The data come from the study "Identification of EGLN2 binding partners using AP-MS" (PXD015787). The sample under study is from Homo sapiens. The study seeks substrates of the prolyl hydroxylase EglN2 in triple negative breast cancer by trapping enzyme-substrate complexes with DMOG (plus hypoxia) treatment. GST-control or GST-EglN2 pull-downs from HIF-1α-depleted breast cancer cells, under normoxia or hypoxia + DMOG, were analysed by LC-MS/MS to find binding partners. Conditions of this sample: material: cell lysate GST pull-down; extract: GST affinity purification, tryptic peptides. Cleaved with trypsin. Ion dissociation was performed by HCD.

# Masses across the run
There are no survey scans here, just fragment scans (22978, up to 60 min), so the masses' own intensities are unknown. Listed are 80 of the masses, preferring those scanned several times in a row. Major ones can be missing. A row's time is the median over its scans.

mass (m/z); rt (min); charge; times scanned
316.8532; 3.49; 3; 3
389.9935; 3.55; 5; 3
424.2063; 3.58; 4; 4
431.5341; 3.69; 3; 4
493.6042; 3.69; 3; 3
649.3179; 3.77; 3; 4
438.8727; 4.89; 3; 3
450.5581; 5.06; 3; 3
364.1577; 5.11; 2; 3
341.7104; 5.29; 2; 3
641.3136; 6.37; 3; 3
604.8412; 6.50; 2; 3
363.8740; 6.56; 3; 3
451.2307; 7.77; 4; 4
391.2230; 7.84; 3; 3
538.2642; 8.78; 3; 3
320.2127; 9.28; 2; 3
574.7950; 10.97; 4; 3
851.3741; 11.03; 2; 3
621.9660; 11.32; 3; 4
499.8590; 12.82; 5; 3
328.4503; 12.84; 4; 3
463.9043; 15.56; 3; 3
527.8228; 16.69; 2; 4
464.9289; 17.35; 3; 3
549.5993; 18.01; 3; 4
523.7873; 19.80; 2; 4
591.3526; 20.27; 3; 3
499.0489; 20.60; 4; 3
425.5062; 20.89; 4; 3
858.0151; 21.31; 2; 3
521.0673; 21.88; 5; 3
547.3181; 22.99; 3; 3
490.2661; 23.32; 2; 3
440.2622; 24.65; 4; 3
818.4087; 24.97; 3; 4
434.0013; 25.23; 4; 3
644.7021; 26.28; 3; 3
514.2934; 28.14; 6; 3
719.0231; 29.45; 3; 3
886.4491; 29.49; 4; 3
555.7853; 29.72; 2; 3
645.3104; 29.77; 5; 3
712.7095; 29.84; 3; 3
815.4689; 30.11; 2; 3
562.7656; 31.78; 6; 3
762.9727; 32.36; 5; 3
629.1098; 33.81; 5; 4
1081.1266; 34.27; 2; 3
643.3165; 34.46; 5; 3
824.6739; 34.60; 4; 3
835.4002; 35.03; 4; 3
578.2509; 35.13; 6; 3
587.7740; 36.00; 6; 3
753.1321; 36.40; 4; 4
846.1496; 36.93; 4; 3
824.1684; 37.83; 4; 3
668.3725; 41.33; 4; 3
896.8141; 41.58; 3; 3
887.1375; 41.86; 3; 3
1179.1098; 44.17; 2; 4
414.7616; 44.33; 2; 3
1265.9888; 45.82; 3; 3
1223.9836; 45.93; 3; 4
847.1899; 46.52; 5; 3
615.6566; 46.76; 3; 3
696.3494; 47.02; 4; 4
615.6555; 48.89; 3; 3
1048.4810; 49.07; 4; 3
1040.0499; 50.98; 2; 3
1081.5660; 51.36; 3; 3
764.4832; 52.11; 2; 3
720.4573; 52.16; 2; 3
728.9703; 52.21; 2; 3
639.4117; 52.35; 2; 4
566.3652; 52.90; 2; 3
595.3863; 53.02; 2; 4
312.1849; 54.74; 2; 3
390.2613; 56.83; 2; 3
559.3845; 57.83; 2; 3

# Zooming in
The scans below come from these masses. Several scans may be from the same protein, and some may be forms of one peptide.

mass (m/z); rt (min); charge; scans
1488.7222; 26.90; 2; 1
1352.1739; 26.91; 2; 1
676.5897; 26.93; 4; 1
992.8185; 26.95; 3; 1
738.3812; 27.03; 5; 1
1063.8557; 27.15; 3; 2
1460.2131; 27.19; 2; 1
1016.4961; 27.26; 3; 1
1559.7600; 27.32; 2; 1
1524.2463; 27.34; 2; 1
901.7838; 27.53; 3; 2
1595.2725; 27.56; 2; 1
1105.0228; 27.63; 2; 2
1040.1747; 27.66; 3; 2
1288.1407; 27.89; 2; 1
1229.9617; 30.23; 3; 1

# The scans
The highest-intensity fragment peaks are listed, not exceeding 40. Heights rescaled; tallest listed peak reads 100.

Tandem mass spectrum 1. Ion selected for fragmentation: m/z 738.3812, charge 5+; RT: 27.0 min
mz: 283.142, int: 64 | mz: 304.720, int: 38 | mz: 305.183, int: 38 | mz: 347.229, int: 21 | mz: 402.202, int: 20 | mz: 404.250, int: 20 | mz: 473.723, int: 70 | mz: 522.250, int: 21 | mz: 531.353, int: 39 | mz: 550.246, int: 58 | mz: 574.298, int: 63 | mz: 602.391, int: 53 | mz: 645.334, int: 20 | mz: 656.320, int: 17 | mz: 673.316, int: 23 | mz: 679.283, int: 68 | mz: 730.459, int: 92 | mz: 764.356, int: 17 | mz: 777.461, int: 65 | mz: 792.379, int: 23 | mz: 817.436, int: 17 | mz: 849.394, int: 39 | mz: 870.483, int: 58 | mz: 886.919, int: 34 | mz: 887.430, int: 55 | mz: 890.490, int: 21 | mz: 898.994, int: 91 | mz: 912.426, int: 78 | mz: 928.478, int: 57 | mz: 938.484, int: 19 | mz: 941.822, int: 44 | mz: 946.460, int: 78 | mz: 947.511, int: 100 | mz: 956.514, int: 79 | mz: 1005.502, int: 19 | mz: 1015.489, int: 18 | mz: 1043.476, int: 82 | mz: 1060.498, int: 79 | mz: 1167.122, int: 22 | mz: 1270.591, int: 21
Matches:
- [Carbamidomethyl]-ATATSTTASPLRDGFGGQDGGELRPLQSEGAAALVTK, probability 0.40
Source protein: Prolyl hydroxylase EGLN2 (EGLN2, Q96KS0), if the peptide is right
Ion assignments: b3-H2O (283.14); y3 (347.23); b4 (402.20); y5 (531.35); y6 (602.39); b7-H2O (673.32); y8 (730.46); y15^2+ (777.46); b9 (849.39); y17^2+ (870.48); y18-NH3^2+ (890.49); y18^2+ (898.99); b10 (946.46); y19-H2O^2+ (947.51); y19^2+ (956.51)

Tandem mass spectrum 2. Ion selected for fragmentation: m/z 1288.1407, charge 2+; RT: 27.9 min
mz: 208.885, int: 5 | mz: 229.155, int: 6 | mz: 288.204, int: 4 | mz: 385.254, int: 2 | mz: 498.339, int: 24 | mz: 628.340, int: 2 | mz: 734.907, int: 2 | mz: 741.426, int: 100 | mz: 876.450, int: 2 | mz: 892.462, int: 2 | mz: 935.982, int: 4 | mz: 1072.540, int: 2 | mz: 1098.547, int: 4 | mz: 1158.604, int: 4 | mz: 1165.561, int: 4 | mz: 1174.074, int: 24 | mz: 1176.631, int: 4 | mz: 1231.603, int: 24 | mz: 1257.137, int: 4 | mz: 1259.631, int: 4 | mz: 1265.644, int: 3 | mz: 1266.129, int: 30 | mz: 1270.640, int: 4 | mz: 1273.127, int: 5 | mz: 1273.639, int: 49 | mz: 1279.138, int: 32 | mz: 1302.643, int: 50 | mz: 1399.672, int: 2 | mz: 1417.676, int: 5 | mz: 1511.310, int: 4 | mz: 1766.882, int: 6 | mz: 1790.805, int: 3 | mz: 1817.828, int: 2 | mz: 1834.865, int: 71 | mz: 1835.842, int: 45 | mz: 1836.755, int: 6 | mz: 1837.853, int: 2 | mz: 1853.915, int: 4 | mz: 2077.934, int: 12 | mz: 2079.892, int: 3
Matches:
- ATATSTTASPLRDGFGGQDGGELRPL, probability 0.90
Source protein: Prolyl hydroxylase EGLN2 (EGLN2, Q96KS0)
Ion assignments: y2 (229.16); y3 (385.25); y4 (498.34); y7 (741.43); y17^2+ (892.46); y18^2+ (935.98); y21^2+ (1072.54); y11 (1098.55); b12 (1158.60); b24-NH3^2+ (1165.56); b24^2+ (1174.07); b13 (1273.64); precursor-H2O^2+ (1279.14); y13 (1302.64); y14-H2O (1399.67); y14 (1417.68); y17-NH3 (1766.88); b19-NH3 (1817.83); b19 (1834.87); y18-NH3 (1853.92); b22 (2077.93)

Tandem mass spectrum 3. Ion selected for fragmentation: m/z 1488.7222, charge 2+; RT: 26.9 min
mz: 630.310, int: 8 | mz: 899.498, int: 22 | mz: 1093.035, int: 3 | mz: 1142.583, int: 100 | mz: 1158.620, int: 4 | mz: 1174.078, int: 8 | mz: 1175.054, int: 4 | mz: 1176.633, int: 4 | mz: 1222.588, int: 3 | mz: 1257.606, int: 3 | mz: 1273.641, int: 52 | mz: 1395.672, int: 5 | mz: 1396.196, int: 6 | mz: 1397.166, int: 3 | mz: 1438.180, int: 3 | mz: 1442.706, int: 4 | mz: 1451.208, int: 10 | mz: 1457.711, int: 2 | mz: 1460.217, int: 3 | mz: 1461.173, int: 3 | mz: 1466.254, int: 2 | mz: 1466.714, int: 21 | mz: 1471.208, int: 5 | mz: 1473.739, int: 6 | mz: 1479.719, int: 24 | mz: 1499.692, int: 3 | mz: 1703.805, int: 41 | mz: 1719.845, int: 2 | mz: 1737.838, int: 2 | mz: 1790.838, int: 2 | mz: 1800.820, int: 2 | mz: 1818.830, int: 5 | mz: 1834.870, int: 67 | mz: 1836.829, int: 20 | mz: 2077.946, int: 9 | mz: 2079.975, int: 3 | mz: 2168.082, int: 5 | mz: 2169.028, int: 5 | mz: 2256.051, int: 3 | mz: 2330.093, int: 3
Against scan 2, the neutral mass is about 401.16 Da heavier. The peaks in common include scan 2's b12, b13, b19, b22 and b24^2+. Shifted by that mass: that scan's y2 to 630.31 (y6 here), y4 to 899.50 (y8 here), y7 to 1142.58 (y11 here), y11 to 1499.69 (y15 here), y13 to 1703.81 (y17 here).
Matches:
- ATATSTTASPLRDGFGGQDGGELRPLQSEG, probability 0.90
Source protein: Prolyl hydroxylase EGLN2 (EGLN2, Q96KS0)
Ion assignments: y6 (630.31); y8 (899.50); y21^2+ (1093.04); y11 (1142.58); b12 (1158.62); b24^2+ (1174.08); b25^2+ (1222.59); y12 (1257.61); b13 (1273.64); y14 (1442.71); b29^2+ (1451.21); precursor-H2O^2+ (1479.72); y15 (1499.69); y17 (1703.81); b18 (1719.85); y18-H2O (1800.82); y18 (1818.83); b19 (1834.87); b22 (2077.95); b24-NH3 (2330.09)

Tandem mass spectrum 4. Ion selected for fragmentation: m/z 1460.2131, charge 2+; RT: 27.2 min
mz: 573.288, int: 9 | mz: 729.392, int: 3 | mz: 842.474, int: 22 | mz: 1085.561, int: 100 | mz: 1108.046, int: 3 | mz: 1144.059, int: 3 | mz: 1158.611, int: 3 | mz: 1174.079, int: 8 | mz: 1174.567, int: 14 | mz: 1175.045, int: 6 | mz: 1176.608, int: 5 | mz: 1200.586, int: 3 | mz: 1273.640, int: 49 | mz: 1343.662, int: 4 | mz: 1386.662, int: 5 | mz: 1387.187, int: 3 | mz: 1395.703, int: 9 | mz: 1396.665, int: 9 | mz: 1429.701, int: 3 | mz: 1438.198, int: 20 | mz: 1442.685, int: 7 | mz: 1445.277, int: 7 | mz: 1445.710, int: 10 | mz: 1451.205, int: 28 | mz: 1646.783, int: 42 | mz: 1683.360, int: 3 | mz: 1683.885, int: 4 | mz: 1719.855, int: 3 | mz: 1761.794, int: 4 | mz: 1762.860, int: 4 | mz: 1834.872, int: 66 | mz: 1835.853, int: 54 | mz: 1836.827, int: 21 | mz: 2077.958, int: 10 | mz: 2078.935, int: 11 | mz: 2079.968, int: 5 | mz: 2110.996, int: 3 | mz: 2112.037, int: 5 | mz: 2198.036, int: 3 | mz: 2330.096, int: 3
Against scan 3, this peptide measures about 57.02 Da lighter. The peaks in common include that scan's b12, b13, b18, b19, b22 and b24^2+. Moved by the same mass: scan 3's y6 to 573.29 (y5 here), y8 to 842.47 (y7 here), y11 to 1085.56 (y10 here), y12 to 1200.59 (y11 here), y15 to 1442.69 (y14 here).
Matches:
- ATATSTTASPLRDGFGGQDGGELRPLQSE, probability 0.90
Source protein: Prolyl hydroxylase EGLN2 (EGLN2, Q96KS0)
Ion assignments: y5 (573.29); y6 (729.39); y7 (842.47); y10 (1085.56); y21^2+ (1108.05); b12 (1158.61); b24^2+ (1174.08); y11 (1200.59); b13 (1273.64); b28^2+ (1386.66); y14 (1442.69); precursor-H2O^2+ (1451.21); y16 (1646.78); b18 (1719.86); y17 (1761.79); b19 (1834.87); b22 (2077.96); y20-NH3 (2111.00); y21-NH3 (2198.04); b24-NH3 (2330.10)

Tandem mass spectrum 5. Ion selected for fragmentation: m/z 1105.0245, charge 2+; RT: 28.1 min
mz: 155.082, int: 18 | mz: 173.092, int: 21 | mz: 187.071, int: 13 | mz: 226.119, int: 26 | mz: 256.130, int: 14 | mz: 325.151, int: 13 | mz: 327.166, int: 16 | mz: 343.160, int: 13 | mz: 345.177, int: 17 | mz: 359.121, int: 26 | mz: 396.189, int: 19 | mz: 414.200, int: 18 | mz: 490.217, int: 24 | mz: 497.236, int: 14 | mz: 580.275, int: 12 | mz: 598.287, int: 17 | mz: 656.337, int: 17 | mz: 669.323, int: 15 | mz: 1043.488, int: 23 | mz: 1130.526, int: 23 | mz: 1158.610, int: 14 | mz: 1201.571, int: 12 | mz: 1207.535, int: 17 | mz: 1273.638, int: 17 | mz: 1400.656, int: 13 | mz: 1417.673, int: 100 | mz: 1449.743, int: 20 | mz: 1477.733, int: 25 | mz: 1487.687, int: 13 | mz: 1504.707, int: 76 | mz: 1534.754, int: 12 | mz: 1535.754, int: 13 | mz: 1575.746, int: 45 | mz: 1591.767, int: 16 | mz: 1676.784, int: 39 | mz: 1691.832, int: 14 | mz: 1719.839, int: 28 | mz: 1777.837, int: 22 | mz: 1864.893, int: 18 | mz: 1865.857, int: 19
Relative to scan 4, the neutral mass is about 710.38 Da lighter. The peaks in common include scan 4's b12, b13 and b18. Moved by the same mass: scan 4's y11 to 490.22 (y5 here).
Matches:
- ATATSTTASPLRDGFGGQDGGEL, probability 0.99
Source protein: Prolyl hydroxylase EGLN2 (EGLN2, Q96KS0)
Ion assignments: b2-H2O (155.08); b2 (173.09); internal GE (187.07); b3-H2O (226.12); internal ASP (256.13); b4-H2O (327.17); b4 (345.18); internal DGGE (359.12); b5-H2O (414.20); y5 (490.22); b12 (1158.61); y12 (1207.54); b13 (1273.64); y14-NH3 (1400.66); y14 (1417.67); a15 (1449.74); b15 (1477.73); y15-NH3 (1487.69); y15 (1504.71); b16 (1534.75); b16 isotope (1535.75); y16 (1575.75); b17 (1591.77); y17 (1676.78); a18 (1691.83); b18 (1719.84); y18 (1777.84)

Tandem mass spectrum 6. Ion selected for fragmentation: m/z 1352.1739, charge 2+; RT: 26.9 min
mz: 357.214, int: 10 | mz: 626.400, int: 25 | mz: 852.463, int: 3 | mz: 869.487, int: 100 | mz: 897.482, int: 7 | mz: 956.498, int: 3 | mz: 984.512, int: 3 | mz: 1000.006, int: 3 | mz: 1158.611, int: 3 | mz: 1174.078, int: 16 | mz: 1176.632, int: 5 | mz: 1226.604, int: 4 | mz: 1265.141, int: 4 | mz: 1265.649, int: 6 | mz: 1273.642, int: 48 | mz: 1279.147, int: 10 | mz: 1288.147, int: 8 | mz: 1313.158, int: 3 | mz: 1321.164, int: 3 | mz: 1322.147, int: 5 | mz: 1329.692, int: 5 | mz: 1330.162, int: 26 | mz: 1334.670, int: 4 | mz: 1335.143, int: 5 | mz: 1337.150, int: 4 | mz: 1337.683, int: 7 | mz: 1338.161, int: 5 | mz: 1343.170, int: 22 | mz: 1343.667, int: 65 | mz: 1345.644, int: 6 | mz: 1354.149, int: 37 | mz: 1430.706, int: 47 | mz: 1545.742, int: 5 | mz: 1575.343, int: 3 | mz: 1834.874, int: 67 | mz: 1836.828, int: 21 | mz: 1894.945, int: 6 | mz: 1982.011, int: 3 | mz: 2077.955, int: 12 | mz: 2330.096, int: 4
Against scan 2, the neutral mass is about 128.07 Da heavier. The peaks in common include that scan's b12, b13, b19, b22 and b24^2+. Shifted by that mass: scan 2's y2 to 357.21 (y3 here), y4 to 626.40 (y5 here), y7 to 869.49 (y8 here), y11 to 1226.60 (y12 here), y13 to 1430.71 (y14 here).
Matches:
- ATATSTTASPLRDGFGGQDGGELRPLQ, probability 0.90
Source protein: Prolyl hydroxylase EGLN2 (EGLN2, Q96KS0)
Ion assignments: y3 (357.21); y5 (626.40); y8-NH3 (852.46); y8 (869.49); y18^2+ (956.50); y9 (984.51); y19^2+ (1000.01); b12 (1158.61); b24^2+ (1174.08); y12 (1226.60); b13 (1273.64); b26^2+ (1279.15); precursor-H2O^2+ (1343.17); precursor-NH3^2+ (1343.67); y14 (1430.71); y15 (1545.74); b19 (1834.87); y18-NH3 (1894.95); y19-NH3 (1982.01); b22 (2077.96); b24-NH3 (2330.10)

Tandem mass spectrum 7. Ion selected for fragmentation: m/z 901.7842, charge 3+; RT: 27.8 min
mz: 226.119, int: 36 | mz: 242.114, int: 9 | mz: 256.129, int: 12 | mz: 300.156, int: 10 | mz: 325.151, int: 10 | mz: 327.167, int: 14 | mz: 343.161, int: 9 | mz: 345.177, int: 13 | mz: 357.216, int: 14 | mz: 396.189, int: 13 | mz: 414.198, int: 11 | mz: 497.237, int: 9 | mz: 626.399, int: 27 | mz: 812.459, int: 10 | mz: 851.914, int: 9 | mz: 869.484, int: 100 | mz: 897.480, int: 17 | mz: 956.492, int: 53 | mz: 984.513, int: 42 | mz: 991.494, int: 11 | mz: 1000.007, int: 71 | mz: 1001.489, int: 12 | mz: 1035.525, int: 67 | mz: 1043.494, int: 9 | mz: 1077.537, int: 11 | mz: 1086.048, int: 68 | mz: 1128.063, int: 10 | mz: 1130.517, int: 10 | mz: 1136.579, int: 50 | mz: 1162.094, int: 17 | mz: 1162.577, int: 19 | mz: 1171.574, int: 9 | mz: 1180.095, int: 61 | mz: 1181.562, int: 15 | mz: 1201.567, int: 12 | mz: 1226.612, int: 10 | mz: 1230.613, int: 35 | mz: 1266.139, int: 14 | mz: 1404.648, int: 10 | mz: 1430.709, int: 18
The same neutral mass as scan 6, in a different charge state. Recurring here: scan 6's y3, y5, y8, y9, y12, y14, y18^2+ and y19^2+.
Matches:
- ATATSTTASPLRDGFGGQDGGELRPLQ, probability 0.99
Source protein: Prolyl hydroxylase EGLN2 (EGLN2, Q96KS0)
Ion assignments: b3-H2O (226.12); internal ASP (256.13); internal GEL (300.16); b4-H2O (327.17); b4 (345.18); y3 (357.22); b5-H2O (414.20); y5 (626.40); y7 (812.46); b18-NH3^2+ (851.91); y8 (869.48); y18^2+ (956.49); y9 (984.51); y19-NH3^2+ (991.49); y19^2+ (1000.01); y20^2+ (1035.53); y21-NH3^2+ (1077.54); y21^2+ (1086.05); y22-NH3^2+ (1128.06); y22^2+ (1136.58); y23-NH3^2+ (1171.57); y23^2+ (1180.10); y12 (1226.61); y24^2+ (1230.61); y25^2+ (1266.14); y14 (1430.71)

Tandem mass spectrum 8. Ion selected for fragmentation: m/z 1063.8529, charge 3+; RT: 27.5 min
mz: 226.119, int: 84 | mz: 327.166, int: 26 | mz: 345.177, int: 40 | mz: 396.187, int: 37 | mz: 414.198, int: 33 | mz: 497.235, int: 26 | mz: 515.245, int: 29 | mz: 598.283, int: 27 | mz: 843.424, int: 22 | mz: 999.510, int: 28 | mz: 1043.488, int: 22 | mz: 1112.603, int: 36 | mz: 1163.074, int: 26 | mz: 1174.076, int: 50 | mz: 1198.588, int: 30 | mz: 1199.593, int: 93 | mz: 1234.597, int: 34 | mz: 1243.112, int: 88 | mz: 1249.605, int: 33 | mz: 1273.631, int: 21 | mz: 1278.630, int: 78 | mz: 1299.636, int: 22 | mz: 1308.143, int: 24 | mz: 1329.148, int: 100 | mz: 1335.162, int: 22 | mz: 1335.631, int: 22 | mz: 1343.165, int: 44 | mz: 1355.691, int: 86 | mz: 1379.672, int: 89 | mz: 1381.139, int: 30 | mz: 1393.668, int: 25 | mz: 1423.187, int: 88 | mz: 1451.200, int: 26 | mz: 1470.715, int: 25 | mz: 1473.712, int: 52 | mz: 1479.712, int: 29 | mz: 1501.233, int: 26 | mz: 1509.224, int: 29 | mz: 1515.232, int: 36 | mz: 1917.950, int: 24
Relative to scan 3, this peptide measures about 213.11 Da heavier. Recurring here: scan 3's b13, b24^2+ and b29^2+. Shifted by that mass, divided by the ion's charge: that scan's y6 to 843.42 (y9 here), y8 to 1112.60 (y11 here), y11 to 1355.69 (y14 here), y12 to 1470.72 (y15 here), y21^2+ to 1199.59 (y24^2+ here).
Matches:
- ATATSTTASPLRDGFGGQDGGELRPLQSEGAAA, probability 0.99
Source protein: Prolyl hydroxylase EGLN2 (EGLN2, Q96KS0)
Ion assignments: b3-H2O (226.12); b4-H2O (327.17); b4 (345.18); b5-H2O (414.20); b6-H2O (515.25); y9 (843.42); y11 (1112.60); b24^2+ (1174.08); y24^2+ (1199.59); y25-NH3^2+ (1234.60); y25^2+ (1243.11); b13 (1273.63); y26^2+ (1278.63); y27^2+ (1329.15); b27^2+ (1343.17); y14 (1355.69); y28^2+ (1379.67); y29^2+ (1423.19); b29^2+ (1451.20); y15 (1470.72); y30^2+ (1473.71); b30^2+ (1479.71); y31^2+ (1509.22); b31^2+ (1515.23)

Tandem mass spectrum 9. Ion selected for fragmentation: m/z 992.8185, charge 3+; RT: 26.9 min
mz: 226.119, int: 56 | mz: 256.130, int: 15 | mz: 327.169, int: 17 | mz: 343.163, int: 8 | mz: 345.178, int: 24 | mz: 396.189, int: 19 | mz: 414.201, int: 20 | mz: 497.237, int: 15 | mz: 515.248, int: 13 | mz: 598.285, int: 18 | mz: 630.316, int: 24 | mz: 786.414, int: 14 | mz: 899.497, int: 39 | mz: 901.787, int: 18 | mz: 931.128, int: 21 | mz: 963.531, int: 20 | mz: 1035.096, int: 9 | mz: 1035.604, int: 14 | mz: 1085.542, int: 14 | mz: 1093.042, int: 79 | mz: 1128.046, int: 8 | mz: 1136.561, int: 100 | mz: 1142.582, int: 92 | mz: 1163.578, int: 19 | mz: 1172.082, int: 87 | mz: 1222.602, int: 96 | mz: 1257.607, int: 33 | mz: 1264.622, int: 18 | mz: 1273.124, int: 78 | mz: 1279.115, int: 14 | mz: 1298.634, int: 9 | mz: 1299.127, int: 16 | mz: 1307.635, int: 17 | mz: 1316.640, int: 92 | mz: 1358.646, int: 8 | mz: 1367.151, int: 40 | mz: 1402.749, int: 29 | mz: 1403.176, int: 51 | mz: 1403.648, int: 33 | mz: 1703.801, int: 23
The same neutral mass as scan 3, at another charge and at about the same time. Shared peaks include scan 3's b25^2+, y6, y8, y11, y12, y17 and y21^2+.
Matches:
- ATATSTTASPLRDGFGGQDGGELRPLQSEG, probability 0.99
Source protein: Prolyl hydroxylase EGLN2 (EGLN2, Q96KS0)
Ion assignments: b3-H2O (226.12); internal ASP (256.13); b4-H2O (327.17); b4 (345.18); b5-H2O (414.20); b6-H2O (515.25); y6 (630.32); y7 (786.41); y8 (899.50); y21^2+ (1093.04); y22-NH3^2+ (1128.05); y22^2+ (1136.56); y11 (1142.58); y23-NH3^2+ (1163.58); y23^2+ (1172.08); b25^2+ (1222.60); y12 (1257.61); y25-NH3^2+ (1264.62); y25^2+ (1273.12); y26-H2O^2+ (1307.64); y26^2+ (1316.64); y27-NH3^2+ (1358.65); y27^2+ (1367.15); y17 (1703.80)

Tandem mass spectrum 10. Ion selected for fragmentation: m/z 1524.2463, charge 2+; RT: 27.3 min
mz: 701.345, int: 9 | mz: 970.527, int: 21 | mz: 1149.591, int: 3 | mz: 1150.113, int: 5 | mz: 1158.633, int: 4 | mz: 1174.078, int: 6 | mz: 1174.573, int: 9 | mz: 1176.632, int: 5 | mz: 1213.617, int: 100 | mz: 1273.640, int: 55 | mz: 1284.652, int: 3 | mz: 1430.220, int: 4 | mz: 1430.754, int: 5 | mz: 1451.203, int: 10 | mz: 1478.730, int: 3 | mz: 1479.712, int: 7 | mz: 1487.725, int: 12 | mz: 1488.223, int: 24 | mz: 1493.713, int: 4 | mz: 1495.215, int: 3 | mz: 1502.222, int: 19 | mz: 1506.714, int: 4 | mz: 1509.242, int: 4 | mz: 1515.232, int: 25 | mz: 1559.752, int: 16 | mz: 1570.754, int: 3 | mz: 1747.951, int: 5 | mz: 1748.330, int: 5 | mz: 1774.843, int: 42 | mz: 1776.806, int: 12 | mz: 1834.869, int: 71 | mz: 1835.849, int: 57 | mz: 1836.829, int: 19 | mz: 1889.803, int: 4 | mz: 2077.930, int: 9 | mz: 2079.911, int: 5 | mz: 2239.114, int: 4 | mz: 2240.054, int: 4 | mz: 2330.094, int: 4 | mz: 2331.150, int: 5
Relative to scan 9, this peptide measures about 71.04 Da heavier. Moved by the same mass: scan 9's y6 to 701.35 (y7 here), y8 to 970.53 (y9 here), y11 to 1213.62 (y12 here), y17 to 1774.84 (y18 here).
Matches:
- ATATSTTASPLRDGFGGQDGGELRPLQSEGA, probability 0.90
Source protein: Prolyl hydroxylase EGLN2 (EGLN2, Q96KS0)
Ion assignments: y7 (701.35); y9 (970.53); b12 (1158.63); b24^2+ (1174.08); b24^2+ isotope (1174.57); y12 (1213.62); b13 (1273.64); b29^2+ (1451.20); b30^2+ (1479.71); precursor-H2O^2+ (1515.23); y16 (1570.75); y18 (1774.84); b19 (1834.87); b22 (2077.93); y22-NH3 (2239.11); b24-NH3 (2330.09)

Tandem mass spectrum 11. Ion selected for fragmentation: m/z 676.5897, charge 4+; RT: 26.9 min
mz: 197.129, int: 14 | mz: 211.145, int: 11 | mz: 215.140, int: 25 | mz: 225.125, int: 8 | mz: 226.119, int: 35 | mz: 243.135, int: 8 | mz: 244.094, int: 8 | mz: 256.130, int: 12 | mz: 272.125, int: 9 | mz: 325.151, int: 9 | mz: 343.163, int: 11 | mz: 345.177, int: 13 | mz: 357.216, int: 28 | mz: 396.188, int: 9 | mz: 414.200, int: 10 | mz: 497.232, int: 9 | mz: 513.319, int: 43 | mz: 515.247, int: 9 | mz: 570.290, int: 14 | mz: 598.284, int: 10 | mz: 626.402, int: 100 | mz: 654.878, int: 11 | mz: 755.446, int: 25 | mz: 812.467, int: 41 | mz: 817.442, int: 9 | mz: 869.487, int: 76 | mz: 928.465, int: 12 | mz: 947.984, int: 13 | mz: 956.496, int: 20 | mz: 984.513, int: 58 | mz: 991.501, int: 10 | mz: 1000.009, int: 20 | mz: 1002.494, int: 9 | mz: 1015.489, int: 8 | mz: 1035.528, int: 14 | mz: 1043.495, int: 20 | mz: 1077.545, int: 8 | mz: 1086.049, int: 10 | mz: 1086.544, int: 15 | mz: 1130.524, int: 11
Same neutral mass as scan 7, at another charge. Recurring here: scan 7's y5, y7, y8, y9, y18^2+, y19^2+, y20^2+ and y21^2+.
Matches:
- ATATSTTASPLRDGFGGQDGGELRPLQ, probability 0.99
Source protein: Prolyl hydroxylase EGLN2 (EGLN2, Q96KS0)
Ion assignments: internal PL (211.15); b3-H2O (226.12); y2-NH3 (243.14); internal QD (244.09); internal ASP (256.13); b4 (345.18); y3 (357.22); b5-H2O (414.20); y4 (513.32); b6-H2O (515.25); y5 (626.40); y6 (755.45); y7 (812.47); y8 (869.49); y18-NH3^2+ (947.98); y18^2+ (956.50); y9 (984.51); y19-NH3^2+ (991.50); y19^2+ (1000.01); y20^2+ (1035.53); y21-NH3^2+ (1077.55); y21^2+ (1086.05); y21^2+ isotope (1086.54)

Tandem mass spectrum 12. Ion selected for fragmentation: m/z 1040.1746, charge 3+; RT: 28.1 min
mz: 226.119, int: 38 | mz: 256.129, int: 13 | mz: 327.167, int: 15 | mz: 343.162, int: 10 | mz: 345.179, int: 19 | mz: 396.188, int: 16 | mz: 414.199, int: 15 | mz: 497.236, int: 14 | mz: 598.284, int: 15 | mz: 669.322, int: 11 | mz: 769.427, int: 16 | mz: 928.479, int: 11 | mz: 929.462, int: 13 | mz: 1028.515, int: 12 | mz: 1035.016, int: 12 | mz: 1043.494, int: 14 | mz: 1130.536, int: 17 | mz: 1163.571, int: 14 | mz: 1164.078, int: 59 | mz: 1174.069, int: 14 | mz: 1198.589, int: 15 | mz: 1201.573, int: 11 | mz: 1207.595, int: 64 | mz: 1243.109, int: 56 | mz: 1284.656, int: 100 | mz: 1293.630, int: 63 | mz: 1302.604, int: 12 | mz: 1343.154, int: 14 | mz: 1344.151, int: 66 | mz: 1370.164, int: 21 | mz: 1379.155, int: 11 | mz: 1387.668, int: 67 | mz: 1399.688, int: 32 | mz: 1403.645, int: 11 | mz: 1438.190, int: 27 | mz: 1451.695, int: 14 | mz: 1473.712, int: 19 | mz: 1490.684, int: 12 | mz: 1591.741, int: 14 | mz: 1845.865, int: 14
Against scan 10, the neutral mass is about 71.02 Da heavier. Recurring here: that scan's b24^2+. Shifted by that mass: that scan's y12 to 1284.66 (y13 here), y18 to 1845.87 (y19 here).
Matches:
- ATATSTTASPLRDGFGGQDGGELRPLQSEGAA, probability 0.90
Source protein: Prolyl hydroxylase EGLN2 (EGLN2, Q96KS0)
Ion assignments: b3-H2O (226.12); internal ASP (256.13); b4-H2O (327.17); b4 (345.18); b5-H2O (414.20); y9 (928.48); y23^2+ (1164.08); b24^2+ (1174.07); y24-H2O^2+ (1198.59); y24^2+ (1207.60); y25^2+ (1243.11); y13 (1284.66); y26^2+ (1293.63); b27^2+ (1343.15); y27^2+ (1344.15); y28-NH3^2+ (1379.16); y28^2+ (1387.67); y14 (1399.69); y29^2+ (1438.19); y30^2+ (1473.71); b17 (1591.74); y19 (1845.87)

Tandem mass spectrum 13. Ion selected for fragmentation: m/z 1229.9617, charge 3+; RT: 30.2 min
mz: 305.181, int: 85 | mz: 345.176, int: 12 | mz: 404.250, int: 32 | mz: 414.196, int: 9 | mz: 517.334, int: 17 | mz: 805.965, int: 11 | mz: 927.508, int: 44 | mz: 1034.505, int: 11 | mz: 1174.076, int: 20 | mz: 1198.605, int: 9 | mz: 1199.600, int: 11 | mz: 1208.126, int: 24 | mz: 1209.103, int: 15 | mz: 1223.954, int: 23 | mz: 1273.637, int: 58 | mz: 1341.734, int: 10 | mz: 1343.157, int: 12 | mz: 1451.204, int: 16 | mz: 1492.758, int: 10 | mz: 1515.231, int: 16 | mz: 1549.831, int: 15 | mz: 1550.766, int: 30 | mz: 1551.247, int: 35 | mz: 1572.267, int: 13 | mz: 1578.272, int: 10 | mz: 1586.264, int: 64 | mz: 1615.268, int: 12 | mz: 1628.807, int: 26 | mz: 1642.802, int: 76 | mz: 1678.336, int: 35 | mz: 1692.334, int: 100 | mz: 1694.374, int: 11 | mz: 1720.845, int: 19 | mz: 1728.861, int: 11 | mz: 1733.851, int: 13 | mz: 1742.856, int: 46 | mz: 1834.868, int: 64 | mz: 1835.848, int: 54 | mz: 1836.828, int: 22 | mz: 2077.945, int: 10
Matches: unassigned

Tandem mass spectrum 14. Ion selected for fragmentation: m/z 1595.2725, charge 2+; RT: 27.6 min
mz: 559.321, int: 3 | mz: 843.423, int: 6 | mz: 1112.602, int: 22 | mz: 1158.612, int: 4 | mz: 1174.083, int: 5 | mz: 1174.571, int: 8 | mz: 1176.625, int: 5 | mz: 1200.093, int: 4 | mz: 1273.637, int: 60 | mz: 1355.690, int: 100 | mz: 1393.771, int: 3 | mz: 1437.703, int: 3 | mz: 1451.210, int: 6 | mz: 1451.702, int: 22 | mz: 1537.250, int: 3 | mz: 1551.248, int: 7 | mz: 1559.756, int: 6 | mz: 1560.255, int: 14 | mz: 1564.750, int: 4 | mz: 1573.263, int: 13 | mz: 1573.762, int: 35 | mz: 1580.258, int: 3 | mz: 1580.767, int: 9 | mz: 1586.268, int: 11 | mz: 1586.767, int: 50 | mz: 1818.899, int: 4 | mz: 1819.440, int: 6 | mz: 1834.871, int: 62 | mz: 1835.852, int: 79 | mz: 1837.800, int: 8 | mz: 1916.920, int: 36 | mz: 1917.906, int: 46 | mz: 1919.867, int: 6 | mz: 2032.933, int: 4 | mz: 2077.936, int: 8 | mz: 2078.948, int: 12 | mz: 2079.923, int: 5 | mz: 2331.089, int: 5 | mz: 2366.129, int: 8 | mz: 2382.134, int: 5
The same neutral mass as scan 8, in a different charge state and at about the same time. Recurring here: that scan's b13, b24^2+, b29^2+, y9, y11 and y14.
Matches:
- ATATSTTASPLRDGFGGQDGGELRPLQSEGAAA, probability 0.60
Source protein: Prolyl hydroxylase EGLN2 (EGLN2, Q96KS0), if the peptide is right
Ion assignments: y9 (843.42); y11 (1112.60); b12 (1158.61); b24^2+ (1174.08); b13 (1273.64); y14 (1355.69); b29^2+ (1451.21); y32-NH3^2+ (1551.25); y32^2+ (1559.76); y32^2+ isotope (1560.26); b17-H2O (1573.76); y16-H2O (1580.77); precursor-H2O^2+ (1586.27); precursor-NH3^2+ (1586.77); b19 (1834.87); y20 (1916.92); b22 (2077.94); b22 isotope (2078.95)

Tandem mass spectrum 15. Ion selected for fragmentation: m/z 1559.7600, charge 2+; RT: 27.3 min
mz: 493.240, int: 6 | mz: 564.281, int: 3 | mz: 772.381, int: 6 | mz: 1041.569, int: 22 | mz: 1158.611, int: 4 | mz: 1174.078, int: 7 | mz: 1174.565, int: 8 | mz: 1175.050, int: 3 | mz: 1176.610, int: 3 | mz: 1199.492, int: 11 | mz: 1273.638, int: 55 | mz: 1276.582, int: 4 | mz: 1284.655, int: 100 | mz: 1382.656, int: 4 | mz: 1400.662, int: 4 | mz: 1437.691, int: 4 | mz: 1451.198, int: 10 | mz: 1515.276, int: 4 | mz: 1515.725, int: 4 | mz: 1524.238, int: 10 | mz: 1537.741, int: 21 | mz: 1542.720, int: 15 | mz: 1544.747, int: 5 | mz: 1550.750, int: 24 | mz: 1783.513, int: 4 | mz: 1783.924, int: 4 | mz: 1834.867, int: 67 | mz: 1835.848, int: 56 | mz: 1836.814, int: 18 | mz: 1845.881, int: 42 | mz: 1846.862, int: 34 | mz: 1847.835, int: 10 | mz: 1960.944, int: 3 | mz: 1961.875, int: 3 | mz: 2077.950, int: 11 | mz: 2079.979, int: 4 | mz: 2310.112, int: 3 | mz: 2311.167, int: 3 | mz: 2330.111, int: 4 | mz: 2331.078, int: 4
The same neutral mass as scan 12, in a different charge state. Shared peaks include that scan's b24^2+, y13 and y19.
Matches:
- ATATSTTASPLRDGFGGQDGGELRPLQSEGAA, probability 0.60
Source protein: Prolyl hydroxylase EGLN2 (EGLN2, Q96KS0), if the peptide is right
Ion assignments: y8 (772.38); y10 (1041.57); b12 (1158.61); b24^2+ (1174.08); b13 (1273.64); y13 (1284.66); y14-NH3 (1382.66); b29^2+ (1451.20); y31-NH3^2+ (1515.73); y31^2+ (1524.24); precursor-H2O^2+ (1550.75); b19 (1834.87); y19 (1845.88); b22 (2077.95); y23-NH3 (2310.11); b24-NH3 (2330.11)

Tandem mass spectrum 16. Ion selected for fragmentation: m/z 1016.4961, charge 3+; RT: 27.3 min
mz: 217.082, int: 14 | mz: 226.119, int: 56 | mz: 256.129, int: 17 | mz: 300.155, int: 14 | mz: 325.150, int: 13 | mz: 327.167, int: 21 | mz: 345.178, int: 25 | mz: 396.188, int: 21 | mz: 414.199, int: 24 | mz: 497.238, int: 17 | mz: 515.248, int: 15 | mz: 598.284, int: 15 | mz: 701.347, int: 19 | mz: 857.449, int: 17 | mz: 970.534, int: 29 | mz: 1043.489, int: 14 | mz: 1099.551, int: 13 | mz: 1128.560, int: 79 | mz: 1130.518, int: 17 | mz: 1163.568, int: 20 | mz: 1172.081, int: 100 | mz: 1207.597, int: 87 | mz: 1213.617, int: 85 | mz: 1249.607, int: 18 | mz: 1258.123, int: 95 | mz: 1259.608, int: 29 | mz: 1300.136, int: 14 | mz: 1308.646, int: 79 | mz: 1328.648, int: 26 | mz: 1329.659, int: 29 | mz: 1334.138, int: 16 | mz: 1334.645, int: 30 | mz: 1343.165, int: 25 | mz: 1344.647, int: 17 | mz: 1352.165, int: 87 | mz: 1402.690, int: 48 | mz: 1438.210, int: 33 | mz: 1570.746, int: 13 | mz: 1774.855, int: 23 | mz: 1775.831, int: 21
The same neutral mass as scan 10, in a different charge state and at about the same time. Shared peaks include scan 10's y7, y9, y12, y16 and y18.
Matches:
- ATATSTTASPLRDGFGGQDGGELRPLQSEGA, probability 0.99
Source protein: Prolyl hydroxylase EGLN2 (EGLN2, Q96KS0)
Ion assignments: internal SE (217.08); b3-H2O (226.12); internal ASP (256.13); internal GEL (300.16); b4-H2O (327.17); b4 (345.18); b5-H2O (414.20); b6-H2O (515.25); y7 (701.35); y8 (857.45); y9 (970.53); y22^2+ (1128.56); y23-NH3^2+ (1163.57); y23^2+ (1172.08); y24^2+ (1207.60); y12 (1213.62); y25-NH3^2+ (1249.61); y25^2+ (1258.12); y26-NH3^2+ (1300.14); y26^2+ (1308.65); y13 (1328.65); y13 isotope (1329.66); b27-H2O^2+ (1334.14); b27-NH3^2+ (1334.65); b27^2+ (1343.17); y27^2+ (1352.17); y28^2+ (1402.69); y29^2+ (1438.21); y16 (1570.75); y18 (1774.86)

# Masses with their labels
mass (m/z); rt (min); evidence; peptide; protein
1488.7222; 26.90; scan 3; ATATSTTASPLRDGFGGQDGGELRPLQSEG; EGLN2
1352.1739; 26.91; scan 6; ATATSTTASPLRDGFGGQDGGELRPLQ; EGLN2
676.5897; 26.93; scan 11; ATATSTTASPLRDGFGGQDGGELRPLQ; EGLN2
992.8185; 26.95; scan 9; ATATSTTASPLRDGFGGQDGGELRPLQSEG; EGLN2
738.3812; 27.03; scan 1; [Carbamidomethyl]-ATATSTTASPLRDGFGGQDGGELRPLQSEGAAALVTK (only a guess); EGLN2, if the peptide is right
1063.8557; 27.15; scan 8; ATATSTTASPLRDGFGGQDGGELRPLQSEGAAA; EGLN2
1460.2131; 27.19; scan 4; ATATSTTASPLRDGFGGQDGGELRPLQSE; EGLN2
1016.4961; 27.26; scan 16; ATATSTTASPLRDGFGGQDGGELRPLQSEGA; EGLN2
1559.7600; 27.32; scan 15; ATATSTTASPLRDGFGGQDGGELRPLQSEGAA (uncertain); EGLN2, if the peptide is right
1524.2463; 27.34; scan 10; ATATSTTASPLRDGFGGQDGGELRPLQSEGA; EGLN2
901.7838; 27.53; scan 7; ATATSTTASPLRDGFGGQDGGELRPLQ; EGLN2
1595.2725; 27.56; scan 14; ATATSTTASPLRDGFGGQDGGELRPLQSEGAAA (uncertain); EGLN2, if the peptide is right
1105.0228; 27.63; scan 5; ATATSTTASPLRDGFGGQDGGEL; EGLN2
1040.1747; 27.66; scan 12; ATATSTTASPLRDGFGGQDGGELRPLQSEGAA; EGLN2
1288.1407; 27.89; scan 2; ATATSTTASPLRDGFGGQDGGELRPL; EGLN2
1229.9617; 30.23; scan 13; unknown; -

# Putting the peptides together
- Scans 2, 3, 4, 5, 6, 7, 8, 9, 10, 11, 12 and 16: 8 peptides of Prolyl hydroxylase EGLN2 (EGLN2, Q96KS0). These scans cover residues 66-98 of its 407 residues. Scans 1, 14 and 15 may belong here too.